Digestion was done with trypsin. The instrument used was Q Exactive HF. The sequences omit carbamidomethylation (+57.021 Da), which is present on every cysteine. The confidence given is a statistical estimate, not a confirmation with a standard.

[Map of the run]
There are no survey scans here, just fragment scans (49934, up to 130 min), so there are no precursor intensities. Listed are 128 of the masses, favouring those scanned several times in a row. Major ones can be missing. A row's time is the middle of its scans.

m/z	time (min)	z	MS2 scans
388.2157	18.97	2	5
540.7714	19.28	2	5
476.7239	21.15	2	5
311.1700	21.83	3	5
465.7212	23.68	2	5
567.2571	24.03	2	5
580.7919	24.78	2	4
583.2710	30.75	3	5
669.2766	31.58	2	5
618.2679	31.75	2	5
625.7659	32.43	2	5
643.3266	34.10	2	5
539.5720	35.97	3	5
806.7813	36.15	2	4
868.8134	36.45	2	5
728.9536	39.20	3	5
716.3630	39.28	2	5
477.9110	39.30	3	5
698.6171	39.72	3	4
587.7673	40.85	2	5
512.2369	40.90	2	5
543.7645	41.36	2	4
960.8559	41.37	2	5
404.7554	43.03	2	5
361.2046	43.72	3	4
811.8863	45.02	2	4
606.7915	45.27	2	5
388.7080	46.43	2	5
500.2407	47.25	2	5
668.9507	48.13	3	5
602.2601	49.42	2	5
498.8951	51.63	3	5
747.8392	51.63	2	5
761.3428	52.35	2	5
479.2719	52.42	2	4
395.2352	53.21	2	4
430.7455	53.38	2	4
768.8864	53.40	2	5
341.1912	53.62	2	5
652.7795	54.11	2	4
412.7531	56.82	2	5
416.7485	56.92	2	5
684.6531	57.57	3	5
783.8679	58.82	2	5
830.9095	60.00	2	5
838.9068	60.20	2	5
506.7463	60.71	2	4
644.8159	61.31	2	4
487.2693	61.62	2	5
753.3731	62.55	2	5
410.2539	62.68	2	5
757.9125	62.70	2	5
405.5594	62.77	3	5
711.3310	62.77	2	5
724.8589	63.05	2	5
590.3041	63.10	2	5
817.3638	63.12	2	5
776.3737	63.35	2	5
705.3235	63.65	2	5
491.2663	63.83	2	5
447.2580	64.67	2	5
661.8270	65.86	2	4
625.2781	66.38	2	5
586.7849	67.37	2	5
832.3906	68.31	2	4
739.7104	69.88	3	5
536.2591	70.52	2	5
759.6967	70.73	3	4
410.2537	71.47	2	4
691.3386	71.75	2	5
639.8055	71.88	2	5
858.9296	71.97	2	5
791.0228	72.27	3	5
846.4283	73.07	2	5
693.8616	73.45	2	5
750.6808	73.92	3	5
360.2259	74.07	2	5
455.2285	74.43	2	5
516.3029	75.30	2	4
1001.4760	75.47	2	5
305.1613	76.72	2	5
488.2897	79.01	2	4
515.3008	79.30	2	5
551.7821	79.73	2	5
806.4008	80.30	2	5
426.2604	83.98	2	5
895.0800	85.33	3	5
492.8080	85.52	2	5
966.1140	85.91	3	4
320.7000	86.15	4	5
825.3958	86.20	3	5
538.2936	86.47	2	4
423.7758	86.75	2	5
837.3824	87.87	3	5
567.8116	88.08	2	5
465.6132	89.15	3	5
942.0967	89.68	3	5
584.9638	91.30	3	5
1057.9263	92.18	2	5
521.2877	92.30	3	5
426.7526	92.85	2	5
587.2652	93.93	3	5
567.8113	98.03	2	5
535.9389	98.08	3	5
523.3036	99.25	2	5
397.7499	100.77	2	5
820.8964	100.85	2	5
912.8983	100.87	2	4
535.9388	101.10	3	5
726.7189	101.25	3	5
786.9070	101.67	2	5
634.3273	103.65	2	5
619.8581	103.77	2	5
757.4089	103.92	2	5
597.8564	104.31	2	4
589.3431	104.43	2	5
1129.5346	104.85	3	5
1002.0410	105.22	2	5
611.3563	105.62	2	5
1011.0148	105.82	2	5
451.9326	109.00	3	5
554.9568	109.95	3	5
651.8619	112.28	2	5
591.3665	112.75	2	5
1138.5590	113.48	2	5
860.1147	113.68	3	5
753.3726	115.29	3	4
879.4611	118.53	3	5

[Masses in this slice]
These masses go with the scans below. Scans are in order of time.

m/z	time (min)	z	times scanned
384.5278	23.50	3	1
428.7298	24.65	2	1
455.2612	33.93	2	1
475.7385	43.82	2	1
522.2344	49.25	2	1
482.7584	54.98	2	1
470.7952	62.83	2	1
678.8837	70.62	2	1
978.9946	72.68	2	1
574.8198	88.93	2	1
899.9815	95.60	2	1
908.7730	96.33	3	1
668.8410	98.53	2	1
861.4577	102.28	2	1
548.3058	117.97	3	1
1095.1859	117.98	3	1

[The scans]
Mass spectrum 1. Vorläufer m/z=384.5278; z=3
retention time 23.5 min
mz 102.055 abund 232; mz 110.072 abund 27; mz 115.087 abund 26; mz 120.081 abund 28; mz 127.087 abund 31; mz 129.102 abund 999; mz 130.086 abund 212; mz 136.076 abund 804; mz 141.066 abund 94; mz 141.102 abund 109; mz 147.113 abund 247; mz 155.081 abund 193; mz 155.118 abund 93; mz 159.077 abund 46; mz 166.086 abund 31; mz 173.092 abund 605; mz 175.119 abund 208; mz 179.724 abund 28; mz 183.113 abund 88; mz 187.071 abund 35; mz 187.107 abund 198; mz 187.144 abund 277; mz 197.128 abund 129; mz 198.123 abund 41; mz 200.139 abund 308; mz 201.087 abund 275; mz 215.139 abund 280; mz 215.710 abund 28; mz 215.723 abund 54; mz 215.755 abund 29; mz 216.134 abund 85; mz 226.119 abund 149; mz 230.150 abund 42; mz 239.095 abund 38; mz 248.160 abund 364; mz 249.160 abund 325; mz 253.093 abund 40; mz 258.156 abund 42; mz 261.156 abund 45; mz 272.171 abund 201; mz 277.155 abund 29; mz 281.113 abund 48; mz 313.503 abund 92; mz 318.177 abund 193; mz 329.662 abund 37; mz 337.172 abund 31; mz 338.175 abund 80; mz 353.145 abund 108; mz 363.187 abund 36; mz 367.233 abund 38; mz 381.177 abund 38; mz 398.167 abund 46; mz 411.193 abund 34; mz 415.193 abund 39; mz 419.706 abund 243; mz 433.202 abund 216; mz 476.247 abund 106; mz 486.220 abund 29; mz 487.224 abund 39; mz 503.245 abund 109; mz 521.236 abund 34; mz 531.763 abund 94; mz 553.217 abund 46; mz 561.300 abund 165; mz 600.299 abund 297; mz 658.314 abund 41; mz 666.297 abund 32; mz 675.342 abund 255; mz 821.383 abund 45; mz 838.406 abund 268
Annotated peaks:
147.113 → y1+ +K
261.156 → y2+ +N
318.177 → y3+ +G
433.202 → y4+ +D
561.300 → y5+ +K
675.342 → y6+ +N
338.175 → y6++
838.406 → y7+ +Y
419.706 → y7++
476.247 → y8++ +I
201.087 → b2+ +AE
129.102 → y1-H2O+
130.086 → y1-NH3+
415.193 → y4-H2O+
658.314 → y6-NH3+
329.662 → y6-NH3++
821.383 → y7-NH3+
411.193 → y7-NH3++
531.763 → y9-H2O++
173.092 → a2+
249.160 → internal IY-CO
277.155 → internal IY
521.236 → internal YNKD
102.055 → Imm-E
136.076 → Imm-Y
Possible sequences:
* AEIYNKDGNK | very high

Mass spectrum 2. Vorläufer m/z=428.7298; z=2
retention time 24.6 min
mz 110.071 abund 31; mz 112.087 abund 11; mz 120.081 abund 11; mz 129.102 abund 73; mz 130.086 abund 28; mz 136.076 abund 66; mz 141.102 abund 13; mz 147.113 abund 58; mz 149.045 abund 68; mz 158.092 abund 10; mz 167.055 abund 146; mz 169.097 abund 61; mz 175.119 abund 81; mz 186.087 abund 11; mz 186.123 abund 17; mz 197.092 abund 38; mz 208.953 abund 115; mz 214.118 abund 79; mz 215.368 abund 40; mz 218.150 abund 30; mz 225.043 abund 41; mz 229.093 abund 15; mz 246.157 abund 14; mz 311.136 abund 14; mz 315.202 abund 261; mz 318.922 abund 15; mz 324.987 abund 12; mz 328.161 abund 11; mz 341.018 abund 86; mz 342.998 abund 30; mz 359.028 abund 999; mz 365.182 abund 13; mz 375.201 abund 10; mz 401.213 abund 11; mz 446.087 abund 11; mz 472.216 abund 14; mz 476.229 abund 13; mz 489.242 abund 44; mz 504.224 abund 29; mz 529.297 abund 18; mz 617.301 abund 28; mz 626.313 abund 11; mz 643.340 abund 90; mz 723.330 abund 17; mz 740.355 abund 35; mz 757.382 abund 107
Annotated peaks:
147.113 → y1+ +K
218.150 → y2+ +A
315.202 → y3+ +P
529.297 → y5+ +VD
643.340 → y6+ +N
757.382 → y7+ +N
214.118 → b2+ +VN
328.161 → b3+ +N
129.102 → y1-H2O+
130.086 → y1-NH3+
626.313 → y6-NH3+
740.355 → y7-NH3+
197.092 → b2-NH3+
311.136 → b3-NH3+
186.123 → a2+
Possible sequences:
* VNNVDPAK | very high

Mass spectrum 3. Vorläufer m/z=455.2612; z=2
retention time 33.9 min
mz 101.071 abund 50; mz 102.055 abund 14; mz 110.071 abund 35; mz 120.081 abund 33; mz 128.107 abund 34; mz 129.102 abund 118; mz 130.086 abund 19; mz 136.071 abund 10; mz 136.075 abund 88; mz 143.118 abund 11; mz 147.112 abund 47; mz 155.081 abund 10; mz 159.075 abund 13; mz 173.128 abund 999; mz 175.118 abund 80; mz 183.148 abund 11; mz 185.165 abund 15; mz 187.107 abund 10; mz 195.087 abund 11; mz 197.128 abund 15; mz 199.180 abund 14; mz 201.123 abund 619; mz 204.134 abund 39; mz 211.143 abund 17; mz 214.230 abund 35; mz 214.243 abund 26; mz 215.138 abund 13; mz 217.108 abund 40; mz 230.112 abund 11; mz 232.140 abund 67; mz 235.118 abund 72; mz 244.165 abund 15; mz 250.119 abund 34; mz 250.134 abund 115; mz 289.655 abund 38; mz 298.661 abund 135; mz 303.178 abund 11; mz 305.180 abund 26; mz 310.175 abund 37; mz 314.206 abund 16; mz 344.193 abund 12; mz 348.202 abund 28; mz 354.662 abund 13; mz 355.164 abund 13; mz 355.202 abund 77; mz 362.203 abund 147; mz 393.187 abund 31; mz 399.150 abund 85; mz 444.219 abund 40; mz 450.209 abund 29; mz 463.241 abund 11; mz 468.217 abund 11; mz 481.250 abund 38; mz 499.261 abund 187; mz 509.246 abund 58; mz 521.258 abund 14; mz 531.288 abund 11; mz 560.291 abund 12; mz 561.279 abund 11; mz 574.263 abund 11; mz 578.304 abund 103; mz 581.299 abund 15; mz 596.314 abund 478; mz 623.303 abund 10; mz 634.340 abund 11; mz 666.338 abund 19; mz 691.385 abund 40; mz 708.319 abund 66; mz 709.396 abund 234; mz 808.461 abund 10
Annotated peaks:
147.112 → y1+ +K
204.134 → y2+ +G
305.180 → y3+ +T
362.203 → y4+ +G
499.261 → y5+ +H
250.134 → y5++
596.314 → y6+ +P
298.661 → y6++
709.396 → y7+ +L
355.202 → y7++
808.461 → y8+ +V
201.123 → b2+ +TV
314.206 → b3+ +L
129.102 → y1-H2O+
130.086 → y1-NH3+
187.107 → y2-NH3+
344.193 → y4-H2O+
481.250 → y5-H2O+
578.304 → y6-H2O+
289.655 → y6-H2O++
691.385 → y7-H2O+
173.128 → a2+
159.075 → internal GT
183.148 → internal LP-CO
195.087 → internal HG
211.143 → internal LP
235.118 → internal PH
348.202 → internal LPH
393.187 → internal PHGT
450.209 → internal PHGTG
110.071 → Imm-H
Possible sequences:
* TVLPHGTGK | very high

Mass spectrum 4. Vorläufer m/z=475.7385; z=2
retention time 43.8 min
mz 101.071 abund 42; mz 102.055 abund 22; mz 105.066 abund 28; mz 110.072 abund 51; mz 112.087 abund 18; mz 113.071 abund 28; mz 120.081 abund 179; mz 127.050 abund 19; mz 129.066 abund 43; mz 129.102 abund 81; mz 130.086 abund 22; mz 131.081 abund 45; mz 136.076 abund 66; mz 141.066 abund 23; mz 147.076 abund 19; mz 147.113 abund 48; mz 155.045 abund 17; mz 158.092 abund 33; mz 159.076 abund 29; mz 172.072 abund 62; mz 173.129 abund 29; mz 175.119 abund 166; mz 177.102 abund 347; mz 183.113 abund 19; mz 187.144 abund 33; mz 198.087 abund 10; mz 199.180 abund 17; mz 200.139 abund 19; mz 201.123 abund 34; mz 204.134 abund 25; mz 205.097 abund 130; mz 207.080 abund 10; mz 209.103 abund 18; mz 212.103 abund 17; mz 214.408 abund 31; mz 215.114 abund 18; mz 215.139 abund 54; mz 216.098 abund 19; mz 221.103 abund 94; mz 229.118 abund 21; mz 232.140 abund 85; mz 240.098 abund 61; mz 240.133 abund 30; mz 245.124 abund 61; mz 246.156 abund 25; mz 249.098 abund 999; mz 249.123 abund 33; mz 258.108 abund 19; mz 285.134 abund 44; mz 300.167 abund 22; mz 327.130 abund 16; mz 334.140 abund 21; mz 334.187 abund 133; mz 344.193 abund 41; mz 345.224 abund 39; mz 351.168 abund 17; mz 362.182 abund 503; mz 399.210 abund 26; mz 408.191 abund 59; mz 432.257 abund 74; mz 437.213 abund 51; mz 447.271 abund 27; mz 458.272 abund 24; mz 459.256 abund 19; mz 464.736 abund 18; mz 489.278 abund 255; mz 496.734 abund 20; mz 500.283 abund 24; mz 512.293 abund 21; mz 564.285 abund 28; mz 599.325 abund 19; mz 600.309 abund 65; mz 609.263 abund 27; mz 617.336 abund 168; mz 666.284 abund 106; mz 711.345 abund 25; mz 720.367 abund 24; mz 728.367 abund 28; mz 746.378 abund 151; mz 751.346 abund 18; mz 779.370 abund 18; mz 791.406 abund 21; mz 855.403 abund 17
Annotated peaks:
175.119 → y1+ +R
232.140 → y2+ +G
345.224 → y3+ +L
432.257 → y4+ +S
489.278 → y5+ +G
617.336 → y6+ +Q
746.378 → y7+ +E
205.097 → b2+ +GF
334.140 → b3+ +E
158.092 → y1-NH3+
215.114 → y2-NH3+
599.325 → y6-H2O+
600.309 → y6-NH3+
300.167 → y6-H2O++
728.367 → y7-H2O+
177.102 → a2+
101.071 → Imm-Q
102.055 → Imm-E
112.087 → Imm-R-NH3
120.081 → Imm-F
Possible sequences:
* GFEQGSLGR | very high

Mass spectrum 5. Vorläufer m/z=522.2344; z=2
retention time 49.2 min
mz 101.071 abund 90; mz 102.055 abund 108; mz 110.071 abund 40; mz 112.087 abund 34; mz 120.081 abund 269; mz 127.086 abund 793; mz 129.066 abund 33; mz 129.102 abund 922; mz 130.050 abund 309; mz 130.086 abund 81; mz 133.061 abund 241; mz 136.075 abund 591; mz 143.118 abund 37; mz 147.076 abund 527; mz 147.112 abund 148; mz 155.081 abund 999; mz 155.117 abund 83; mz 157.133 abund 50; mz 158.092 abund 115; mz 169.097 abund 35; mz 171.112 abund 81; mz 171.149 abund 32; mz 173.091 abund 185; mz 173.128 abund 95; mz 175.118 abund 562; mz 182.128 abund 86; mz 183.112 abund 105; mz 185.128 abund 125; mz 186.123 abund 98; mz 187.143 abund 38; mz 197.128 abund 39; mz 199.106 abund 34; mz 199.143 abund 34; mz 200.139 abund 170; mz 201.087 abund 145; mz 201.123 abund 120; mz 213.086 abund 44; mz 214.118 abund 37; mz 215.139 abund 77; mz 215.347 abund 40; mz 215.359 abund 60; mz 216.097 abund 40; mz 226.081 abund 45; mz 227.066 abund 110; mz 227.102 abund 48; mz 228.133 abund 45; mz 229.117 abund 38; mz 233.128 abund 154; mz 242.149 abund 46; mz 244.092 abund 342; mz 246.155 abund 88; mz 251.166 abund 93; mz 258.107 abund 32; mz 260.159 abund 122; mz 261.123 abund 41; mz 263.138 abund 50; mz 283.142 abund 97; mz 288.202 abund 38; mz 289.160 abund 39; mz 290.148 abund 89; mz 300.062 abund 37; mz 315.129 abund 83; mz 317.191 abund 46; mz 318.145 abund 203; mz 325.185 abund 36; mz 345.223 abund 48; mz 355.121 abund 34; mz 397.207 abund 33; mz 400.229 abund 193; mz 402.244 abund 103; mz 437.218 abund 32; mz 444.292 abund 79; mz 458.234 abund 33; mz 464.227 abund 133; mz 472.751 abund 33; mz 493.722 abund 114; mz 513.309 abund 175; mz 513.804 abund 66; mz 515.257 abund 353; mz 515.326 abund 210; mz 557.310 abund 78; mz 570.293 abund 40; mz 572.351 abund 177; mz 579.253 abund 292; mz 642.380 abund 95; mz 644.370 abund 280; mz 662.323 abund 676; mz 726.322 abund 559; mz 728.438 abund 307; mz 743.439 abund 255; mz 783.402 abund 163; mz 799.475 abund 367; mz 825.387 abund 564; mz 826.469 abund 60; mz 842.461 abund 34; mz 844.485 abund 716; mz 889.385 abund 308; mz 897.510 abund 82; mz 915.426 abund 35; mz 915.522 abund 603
Annotated peaks:
175.118 → y1+ +R
246.155 → y2+ +A
464.227 → y4+ +MS
579.253 → y5+ +D
726.322 → y6+ +F
889.385 → y7+ +Y
493.722 → y8++ +P
155.081 → b2+ +GP
318.145 → b3+ +Y
158.092 → y1-NH3+
127.086 → a2+
290.148 → a3+
112.087 → Imm-R-NH3
120.081 → Imm-F
136.075 → Imm-Y
Possible sequences:
* GPYFDMSAR | very high
Likely interfering peptide: KATVELLNR, 2+, precursor 522.31. Ions: b2+ 200.139, y2+ 289.160, y3+ 402.244, y4+ 515.326, b6+ 642.380, y5+ 644.370, y6+ 743.439, y7+ 844.485, y8+ 915.522

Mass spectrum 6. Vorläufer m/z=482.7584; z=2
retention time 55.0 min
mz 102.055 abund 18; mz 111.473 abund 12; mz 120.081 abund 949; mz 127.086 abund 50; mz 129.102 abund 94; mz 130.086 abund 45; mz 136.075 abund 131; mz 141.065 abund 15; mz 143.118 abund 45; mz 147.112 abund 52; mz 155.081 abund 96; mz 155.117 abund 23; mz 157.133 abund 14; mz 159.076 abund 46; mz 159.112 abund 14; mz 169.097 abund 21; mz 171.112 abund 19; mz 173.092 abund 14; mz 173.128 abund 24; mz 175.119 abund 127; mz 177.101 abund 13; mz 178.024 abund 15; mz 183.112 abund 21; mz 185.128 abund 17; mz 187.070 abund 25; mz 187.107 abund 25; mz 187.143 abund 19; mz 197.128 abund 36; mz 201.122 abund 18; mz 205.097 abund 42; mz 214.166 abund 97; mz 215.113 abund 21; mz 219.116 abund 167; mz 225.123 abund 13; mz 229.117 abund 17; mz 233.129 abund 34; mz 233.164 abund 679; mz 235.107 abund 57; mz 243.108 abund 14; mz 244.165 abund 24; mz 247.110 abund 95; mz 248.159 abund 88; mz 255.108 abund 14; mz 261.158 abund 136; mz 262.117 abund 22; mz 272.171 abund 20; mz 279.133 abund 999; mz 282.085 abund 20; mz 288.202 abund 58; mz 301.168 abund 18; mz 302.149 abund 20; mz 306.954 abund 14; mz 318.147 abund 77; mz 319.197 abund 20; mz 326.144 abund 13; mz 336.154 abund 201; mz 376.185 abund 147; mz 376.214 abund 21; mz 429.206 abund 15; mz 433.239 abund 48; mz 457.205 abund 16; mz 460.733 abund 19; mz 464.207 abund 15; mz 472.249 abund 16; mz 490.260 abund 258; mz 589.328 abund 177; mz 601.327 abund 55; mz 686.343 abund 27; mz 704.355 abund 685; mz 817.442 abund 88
Annotated peaks:
147.112 → y1+ +K
248.159 → y2+ +T
319.197 → y3+ +A
376.214 → y4+ +G
433.239 → y5+ +G
490.260 → y6+ +G
589.328 → y7+ +V
704.355 → y8+ +D
817.442 → y9+ +L
261.158 → b2+ +FL
376.185 → b3+ +D
129.102 → y1-H2O+
130.086 → y1-NH3+
472.249 → y6-H2O+
686.343 → y8-H2O+
233.164 → a2+
155.081 → internal AT-H2O
173.092 → internal AT
201.122 → internal LD-CO
229.117 → internal LD
243.108 → internal GGGA
120.081 → Imm-F
Possible sequences:
* FLDVGGGATK | very high

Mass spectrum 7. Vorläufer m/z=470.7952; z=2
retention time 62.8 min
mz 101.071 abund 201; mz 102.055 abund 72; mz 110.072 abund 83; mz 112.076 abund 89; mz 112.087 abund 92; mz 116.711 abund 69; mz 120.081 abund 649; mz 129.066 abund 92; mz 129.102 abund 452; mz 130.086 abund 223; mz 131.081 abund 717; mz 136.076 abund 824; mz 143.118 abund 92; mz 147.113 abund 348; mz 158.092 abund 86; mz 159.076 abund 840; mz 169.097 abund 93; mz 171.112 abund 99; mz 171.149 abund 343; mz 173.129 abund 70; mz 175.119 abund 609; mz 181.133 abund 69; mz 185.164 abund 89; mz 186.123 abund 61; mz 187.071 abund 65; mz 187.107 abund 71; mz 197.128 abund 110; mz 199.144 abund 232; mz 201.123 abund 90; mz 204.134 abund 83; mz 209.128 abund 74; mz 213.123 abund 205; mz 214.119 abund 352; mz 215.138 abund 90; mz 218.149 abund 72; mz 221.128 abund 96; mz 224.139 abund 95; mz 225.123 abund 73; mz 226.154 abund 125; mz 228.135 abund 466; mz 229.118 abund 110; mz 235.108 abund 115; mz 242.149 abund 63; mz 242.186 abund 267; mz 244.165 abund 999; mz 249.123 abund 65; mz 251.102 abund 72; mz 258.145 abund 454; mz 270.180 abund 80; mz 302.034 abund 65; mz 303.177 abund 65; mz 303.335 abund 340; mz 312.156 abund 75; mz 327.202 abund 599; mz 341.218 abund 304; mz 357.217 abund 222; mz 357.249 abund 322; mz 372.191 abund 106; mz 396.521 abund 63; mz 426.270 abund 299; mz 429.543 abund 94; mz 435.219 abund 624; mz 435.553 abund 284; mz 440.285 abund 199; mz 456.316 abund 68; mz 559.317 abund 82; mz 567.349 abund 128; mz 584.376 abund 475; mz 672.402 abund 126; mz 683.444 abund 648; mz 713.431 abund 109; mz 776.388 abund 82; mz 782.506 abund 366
Annotated peaks:
147.113 → y1+ +K
244.165 → y2+ +P
357.249 → y3+ +L
456.316 → y4+ +V
584.376 → y5+ +Q
683.444 → y6+ +V
782.506 → y7+ +V
159.076 → b2+ +SA
258.145 → b3+ +V
129.102 → y1-H2O+
130.086 → y1-NH3+
226.154 → y2-H2O+
567.349 → y5-NH3+
131.081 → a2+
270.180 → internal AVV
327.202 → internal VVQ
341.218 → internal QVL
426.270 → internal VVQV
440.285 → internal VQVL
101.071 → Imm-Q
Possible sequences:
* SAVVQVLPK | very high

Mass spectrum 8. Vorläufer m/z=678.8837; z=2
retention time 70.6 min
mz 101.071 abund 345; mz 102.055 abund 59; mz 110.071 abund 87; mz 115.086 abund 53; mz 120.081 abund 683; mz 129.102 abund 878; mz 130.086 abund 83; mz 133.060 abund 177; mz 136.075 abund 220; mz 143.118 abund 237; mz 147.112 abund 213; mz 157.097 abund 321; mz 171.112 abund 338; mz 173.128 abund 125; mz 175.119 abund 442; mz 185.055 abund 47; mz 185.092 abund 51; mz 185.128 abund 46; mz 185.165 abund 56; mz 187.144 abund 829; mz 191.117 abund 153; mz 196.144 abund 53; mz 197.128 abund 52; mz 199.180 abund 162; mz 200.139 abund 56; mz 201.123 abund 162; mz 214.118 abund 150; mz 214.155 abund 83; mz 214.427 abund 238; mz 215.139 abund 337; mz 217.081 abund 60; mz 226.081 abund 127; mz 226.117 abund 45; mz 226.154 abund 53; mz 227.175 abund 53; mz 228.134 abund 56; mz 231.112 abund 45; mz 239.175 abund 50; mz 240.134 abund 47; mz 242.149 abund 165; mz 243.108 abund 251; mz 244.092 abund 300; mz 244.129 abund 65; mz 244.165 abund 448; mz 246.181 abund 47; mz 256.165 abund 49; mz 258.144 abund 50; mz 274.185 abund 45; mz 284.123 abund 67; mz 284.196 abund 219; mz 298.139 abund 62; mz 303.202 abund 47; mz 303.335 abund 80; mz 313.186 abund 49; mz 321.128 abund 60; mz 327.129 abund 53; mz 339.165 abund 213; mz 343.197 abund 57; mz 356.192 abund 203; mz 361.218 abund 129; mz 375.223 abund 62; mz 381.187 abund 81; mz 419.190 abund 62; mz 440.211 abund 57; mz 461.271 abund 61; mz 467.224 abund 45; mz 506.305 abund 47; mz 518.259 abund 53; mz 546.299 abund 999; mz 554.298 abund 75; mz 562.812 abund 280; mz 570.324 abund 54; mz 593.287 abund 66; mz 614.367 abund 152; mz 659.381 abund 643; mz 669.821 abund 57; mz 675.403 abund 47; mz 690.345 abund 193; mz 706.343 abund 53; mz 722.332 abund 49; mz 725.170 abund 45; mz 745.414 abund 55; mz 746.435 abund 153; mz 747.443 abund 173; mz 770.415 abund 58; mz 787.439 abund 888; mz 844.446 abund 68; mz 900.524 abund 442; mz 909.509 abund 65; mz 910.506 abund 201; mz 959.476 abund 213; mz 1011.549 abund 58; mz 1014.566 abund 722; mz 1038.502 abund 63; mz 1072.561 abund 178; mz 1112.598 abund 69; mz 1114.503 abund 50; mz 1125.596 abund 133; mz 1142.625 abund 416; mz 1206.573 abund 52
Annotated peaks:
175.119 → y1+ +R
274.185 → y2+ +V
361.218 → y3+ +S
546.299 → y5+ +GQ
659.381 → y6+ +I
787.439 → y7+ +Q
900.524 → y8+ +L
1014.566 → y9+ +N
1142.625 → y10+ +Q
215.139 → b2+ +TL
343.197 → b3+ +Q
570.324 → b5+ +NL
770.415 → y7-NH3+
1125.596 → y10-NH3+
562.812 → y10-H2O++
197.128 → b2-H2O+
440.211 → b4-NH3+
187.144 → a2+
356.192 → internal LQN
101.071 → Imm-Q
Possible sequences:
* TLQNLQIGQSVR | very high

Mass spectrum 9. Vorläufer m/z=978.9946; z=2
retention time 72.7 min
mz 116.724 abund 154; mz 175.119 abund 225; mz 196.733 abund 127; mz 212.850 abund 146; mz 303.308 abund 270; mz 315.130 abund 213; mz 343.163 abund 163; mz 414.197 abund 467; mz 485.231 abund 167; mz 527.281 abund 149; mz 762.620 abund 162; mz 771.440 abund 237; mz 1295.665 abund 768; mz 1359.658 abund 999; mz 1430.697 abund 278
Annotated peaks:
175.119 → y1+ +R
771.440 → y7+
1359.658 → y13+
1430.697 → y14+ +A
315.130 → b4+
414.197 → b5+ +V
527.281 → b6+ +I
1295.665 → y13-CH4SO+
343.163 → internal GADV
Possible sequences:
* AGADVIAPSAAM[Oxidation]DGQVQAIR | high

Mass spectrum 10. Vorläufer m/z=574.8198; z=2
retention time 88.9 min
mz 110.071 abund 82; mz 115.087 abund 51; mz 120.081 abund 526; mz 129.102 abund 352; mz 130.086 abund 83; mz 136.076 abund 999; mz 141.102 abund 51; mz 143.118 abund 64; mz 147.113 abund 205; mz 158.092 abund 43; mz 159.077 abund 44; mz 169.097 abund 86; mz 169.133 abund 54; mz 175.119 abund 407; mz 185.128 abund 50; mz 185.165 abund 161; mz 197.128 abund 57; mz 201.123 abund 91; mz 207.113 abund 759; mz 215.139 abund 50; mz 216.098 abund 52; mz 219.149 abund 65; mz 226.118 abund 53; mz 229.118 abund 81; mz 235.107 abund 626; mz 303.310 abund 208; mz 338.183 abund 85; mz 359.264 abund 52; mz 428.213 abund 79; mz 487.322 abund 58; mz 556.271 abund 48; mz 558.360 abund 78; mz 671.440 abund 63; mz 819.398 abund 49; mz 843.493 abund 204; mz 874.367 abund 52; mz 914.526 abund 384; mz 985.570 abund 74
Annotated peaks:
147.113 → y1+ +K
359.264 → y3+ +LV
487.322 → y4+ +Q
558.360 → y5+ +A
671.440 → y6+ +L
843.493 → y8+ +GD
914.526 → y9+ +A
985.570 → y10+ +A
235.107 → b2+ +YA
129.102 → y1-H2O+
130.086 → y1-NH3+
207.113 → a2+
185.128 → internal LA
201.123 → internal DL-CO
229.118 → internal DL
428.213 → internal DLAQ
136.076 → Imm-Y
Possible sequences:
* YAAGDLAQLVK | very high

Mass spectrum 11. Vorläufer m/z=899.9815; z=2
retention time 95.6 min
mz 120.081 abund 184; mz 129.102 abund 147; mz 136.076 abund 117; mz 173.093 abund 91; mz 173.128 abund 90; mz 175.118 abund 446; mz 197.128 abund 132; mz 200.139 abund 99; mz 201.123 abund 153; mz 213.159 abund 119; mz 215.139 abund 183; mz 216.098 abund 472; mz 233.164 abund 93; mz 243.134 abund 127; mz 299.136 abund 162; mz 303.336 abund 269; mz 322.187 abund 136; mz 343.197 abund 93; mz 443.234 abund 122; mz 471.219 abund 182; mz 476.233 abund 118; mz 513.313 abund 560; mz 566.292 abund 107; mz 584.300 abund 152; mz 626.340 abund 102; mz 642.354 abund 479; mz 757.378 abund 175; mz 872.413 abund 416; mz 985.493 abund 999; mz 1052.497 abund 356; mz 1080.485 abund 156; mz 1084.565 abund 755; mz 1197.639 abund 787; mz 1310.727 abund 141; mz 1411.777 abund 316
Annotated peaks:
175.118 → y1+ +R
513.313 → y4+ +PQI
642.354 → y5+ +E
757.378 → y6+ +D
872.413 → y7+ +D
985.493 → y8+ +I
1084.565 → y9+ +V
1197.639 → y10+ +L
1310.727 → y11+ +I
1411.777 → y12+ +T
216.098 → b2+ +SQ
299.136 → b3-H2O+
471.219 → b5-H2O+
584.300 → b6-H2O+
173.093 → internal TA
197.128 → internal TI-H2O
213.159 → internal LV
215.139 → internal TI
Possible sequences:
* SQTATILVIDDEPQIR | very high

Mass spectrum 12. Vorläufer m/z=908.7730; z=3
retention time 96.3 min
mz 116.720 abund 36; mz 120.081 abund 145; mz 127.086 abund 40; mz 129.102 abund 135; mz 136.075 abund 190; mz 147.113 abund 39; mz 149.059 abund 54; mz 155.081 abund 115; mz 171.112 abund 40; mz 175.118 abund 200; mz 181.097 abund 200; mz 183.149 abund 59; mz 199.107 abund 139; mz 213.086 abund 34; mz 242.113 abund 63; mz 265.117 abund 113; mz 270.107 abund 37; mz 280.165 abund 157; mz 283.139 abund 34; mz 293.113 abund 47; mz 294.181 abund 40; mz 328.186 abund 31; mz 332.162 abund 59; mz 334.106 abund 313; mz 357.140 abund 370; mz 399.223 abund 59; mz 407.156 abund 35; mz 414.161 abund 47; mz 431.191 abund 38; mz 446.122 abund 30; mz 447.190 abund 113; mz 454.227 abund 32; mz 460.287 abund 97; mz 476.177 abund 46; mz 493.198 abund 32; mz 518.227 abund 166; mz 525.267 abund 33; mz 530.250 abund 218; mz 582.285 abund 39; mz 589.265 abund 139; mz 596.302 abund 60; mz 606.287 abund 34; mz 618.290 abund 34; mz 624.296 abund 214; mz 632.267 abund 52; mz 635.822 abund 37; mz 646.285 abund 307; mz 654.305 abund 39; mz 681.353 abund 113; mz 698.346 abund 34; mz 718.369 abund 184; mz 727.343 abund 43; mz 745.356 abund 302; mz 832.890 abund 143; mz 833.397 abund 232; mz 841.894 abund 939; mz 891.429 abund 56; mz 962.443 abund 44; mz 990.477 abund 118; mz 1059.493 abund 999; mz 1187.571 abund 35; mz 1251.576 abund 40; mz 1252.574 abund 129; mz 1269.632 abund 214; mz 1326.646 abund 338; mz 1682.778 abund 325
Annotated peaks:
175.118 → y1+ +R
460.287 → y4+ +TAL
718.369 → y6+ +EE
833.397 → y7+ +D
962.443 → y8+ +E
1059.493 → y9+ +P
530.250 → y9++
1269.632 → y11+ +PL
1326.646 → y12+ +G
1682.778 → y16+
841.894 → y16++
891.429 → y17++ +V
990.477 → y19++ +PT
334.106 → b3+ +DAM[Oxidation]
447.190 → b4+ +I
518.227 → b5+ +A
589.265 → b6+ +A
646.285 → b7+ +G
745.356 → b8+ +V
832.890 → y16-H2O++
270.107 → b3-CH4SO+
454.227 → b5-CH4SO+
525.267 → b6-CH4SO+
582.285 → b7-CH4SO+
681.353 → b8-CH4SO+
727.343 → b8-H2O+
618.290 → a7+
127.086 → internal PG-CO
155.081 → internal PG
171.112 → internal PT-CO
181.097 → internal PT-H2O
199.107 → internal PT
242.113 → internal PGS
332.162 → internal AM[Oxidation]I
357.140 → internal PGSD
414.161 → internal PGSDG
Possible sequences:
* DAM[Oxidation]IAAGVPTVPGSDGPLPEDEETALR | very high

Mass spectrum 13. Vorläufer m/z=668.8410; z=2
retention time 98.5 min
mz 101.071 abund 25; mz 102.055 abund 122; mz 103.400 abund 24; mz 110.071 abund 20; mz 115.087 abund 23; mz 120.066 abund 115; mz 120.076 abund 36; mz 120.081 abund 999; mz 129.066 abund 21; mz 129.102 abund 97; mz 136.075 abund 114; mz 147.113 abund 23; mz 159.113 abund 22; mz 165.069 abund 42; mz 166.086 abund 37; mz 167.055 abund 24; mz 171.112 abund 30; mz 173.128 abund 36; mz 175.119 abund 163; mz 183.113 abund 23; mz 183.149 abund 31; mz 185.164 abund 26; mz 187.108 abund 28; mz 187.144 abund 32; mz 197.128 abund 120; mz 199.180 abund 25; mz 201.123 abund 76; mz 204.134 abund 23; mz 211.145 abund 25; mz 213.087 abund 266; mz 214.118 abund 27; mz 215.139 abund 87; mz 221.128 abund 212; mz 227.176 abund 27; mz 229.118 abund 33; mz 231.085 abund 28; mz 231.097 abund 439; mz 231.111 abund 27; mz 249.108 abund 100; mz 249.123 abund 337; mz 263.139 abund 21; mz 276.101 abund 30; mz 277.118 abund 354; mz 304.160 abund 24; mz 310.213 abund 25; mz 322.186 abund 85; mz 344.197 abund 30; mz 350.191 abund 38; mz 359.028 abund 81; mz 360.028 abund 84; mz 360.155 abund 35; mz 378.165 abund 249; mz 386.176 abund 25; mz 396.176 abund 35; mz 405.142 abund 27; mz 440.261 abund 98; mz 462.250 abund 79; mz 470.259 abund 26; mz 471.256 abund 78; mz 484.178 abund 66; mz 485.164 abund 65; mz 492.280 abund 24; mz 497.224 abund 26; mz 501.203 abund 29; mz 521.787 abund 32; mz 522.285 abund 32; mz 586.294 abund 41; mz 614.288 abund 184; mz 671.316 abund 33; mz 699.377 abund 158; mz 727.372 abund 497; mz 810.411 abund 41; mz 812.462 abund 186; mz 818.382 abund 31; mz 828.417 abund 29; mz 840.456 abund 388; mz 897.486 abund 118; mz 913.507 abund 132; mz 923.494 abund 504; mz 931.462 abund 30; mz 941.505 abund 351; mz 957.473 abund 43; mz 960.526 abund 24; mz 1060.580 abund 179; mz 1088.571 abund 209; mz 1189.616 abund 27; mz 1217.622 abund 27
Annotated peaks:
120.066 → y1+ +T
249.108 → y2+ +E
396.176 → y3+ +F
497.224 → y4+ +T
386.176 → b3+ +NDR
501.203 → b4+ +D
614.288 → b5+ +L
727.372 → b6+ +I
840.456 → b7+ +L
941.505 → b8+ +T
471.256 → b8++
1088.571 → b9+ +F
1217.622 → b10+ +E
102.055 → y1-H2O+
231.097 → y2-H2O+
378.165 → y3-H2O+
484.178 → b4-NH3+
923.494 → b8-H2O+
462.250 → b8-H2O++
586.294 → a5+
699.377 → a6+
812.462 → a7+
913.507 → a8+
1060.580 → a9+
1189.616 → a10+
187.144 → internal LT-CO
197.128 → internal LT-H2O
199.180 → internal LI-CO
201.123 → internal DL-CO
215.139 → internal LT
221.128 → internal TF-CO
227.176 → internal LI
229.118 → internal DL
231.111 → internal TF-H2O
249.123 → internal TF
277.118 → internal FE
120.081 → Imm-F
Possible sequences:
* NDRDLILTFET | very high

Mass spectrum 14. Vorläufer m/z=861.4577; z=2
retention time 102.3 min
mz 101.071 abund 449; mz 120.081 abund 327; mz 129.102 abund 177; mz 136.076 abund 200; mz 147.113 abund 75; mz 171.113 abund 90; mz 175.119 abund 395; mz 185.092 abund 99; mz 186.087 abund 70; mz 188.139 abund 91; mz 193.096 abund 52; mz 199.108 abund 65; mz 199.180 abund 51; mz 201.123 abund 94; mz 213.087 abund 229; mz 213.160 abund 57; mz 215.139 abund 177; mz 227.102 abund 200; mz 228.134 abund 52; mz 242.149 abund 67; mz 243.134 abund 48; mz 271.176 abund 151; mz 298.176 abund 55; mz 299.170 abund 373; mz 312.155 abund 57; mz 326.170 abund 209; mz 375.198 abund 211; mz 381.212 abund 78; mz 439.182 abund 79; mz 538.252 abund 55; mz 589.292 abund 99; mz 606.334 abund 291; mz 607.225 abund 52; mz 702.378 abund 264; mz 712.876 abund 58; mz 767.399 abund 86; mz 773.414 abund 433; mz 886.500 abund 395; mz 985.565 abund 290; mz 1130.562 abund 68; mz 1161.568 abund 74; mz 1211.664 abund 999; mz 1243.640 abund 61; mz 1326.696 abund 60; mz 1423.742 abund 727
Annotated peaks:
175.119 → y1+ +R
375.198 → y3+ +AE
589.292 → y5+ +VD
702.378 → y6+ +I
773.414 → y7+ +A
886.500 → y8+ +L
985.565 → y9+ +V
1211.664 → y11+ +PE
606.334 → y11++
1326.696 → y12+ +D
1423.742 → y13+ +P
171.113 → b2+ +IG
299.170 → b3+ +Q
767.399 → y14-H2O++
271.176 → a3+
185.092 → internal PD-CO
186.087 → internal GQ
199.108 → internal PE-CO
213.087 → internal PD
213.160 → internal VL
227.102 → internal PE
326.170 → internal PEV
439.182 → internal PDPE
538.252 → internal PDPEV
101.071 → Imm-Q
Possible sequences:
* IGQPDPEVLAIVDAER | very high

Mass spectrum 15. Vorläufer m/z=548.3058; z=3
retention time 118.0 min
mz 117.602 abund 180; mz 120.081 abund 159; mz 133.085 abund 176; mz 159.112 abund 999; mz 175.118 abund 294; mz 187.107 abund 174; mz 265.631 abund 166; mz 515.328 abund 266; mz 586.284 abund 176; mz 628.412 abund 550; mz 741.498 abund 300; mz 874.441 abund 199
Annotated peaks:
175.118 → y1+ +R
515.328 → y4+ +NLL
628.412 → y5+ +L
741.498 → y6+ +L
187.107 → b2+ +SV
159.112 → a2+
Possible sequences:
* SVEELNTELLNLLR | high

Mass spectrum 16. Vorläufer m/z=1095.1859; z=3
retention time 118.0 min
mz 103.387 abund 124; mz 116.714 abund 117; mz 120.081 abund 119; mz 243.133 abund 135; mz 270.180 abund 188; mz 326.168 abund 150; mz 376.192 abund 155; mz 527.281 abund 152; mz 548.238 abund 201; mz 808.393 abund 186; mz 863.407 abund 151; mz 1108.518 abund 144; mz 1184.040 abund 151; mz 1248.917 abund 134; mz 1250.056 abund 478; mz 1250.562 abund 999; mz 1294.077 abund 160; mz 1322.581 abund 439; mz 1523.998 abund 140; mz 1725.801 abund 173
Annotated peaks:
376.192 → y3+ +SNR
548.238 → y5+ +GD
808.393 → y7+ +FL
1108.518 → y9+ +YH
1250.056 → y22++
270.180 → b3+ +GVI
527.281 → b5+ +EQ
120.081 → Imm-F
1250.562 → y22++ 13C
Possible sequences:
* GVIEQIGSPGDVYENPASDFVYHFLGDSNR selected as M+1 | low
* GVIEQIGSPGDVYEN[Deamidated]PASDFVYHFLGDSNR | very low

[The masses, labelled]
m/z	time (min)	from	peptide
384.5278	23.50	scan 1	AEIYNKDGNK
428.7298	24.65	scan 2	VNNVDPAK
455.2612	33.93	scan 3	TVLPHGTGK
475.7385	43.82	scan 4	GFEQGSLGR
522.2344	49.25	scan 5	GPYFDMSAR
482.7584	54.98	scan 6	FLDVGGGATK
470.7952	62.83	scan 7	SAVVQVLPK
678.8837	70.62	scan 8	TLQNLQIGQSVR
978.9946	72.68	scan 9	AGADVIAPSAAM[Oxidation]DGQVQAIR
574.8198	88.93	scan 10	YAAGDLAQLVK
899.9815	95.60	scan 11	SQTATILVIDDEPQIR
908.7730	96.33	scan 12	DAM[Oxidation]IAAGVPTVPGSDGPLPEDEETALR
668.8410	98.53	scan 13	NDRDLILTFET
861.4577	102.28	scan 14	IGQPDPEVLAIVDAER
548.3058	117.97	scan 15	SVEELNTELLNLLR
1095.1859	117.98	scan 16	GVIEQIGSPGDVYENPASDFVYHFLGDSNR selected as M+1 (only a guess)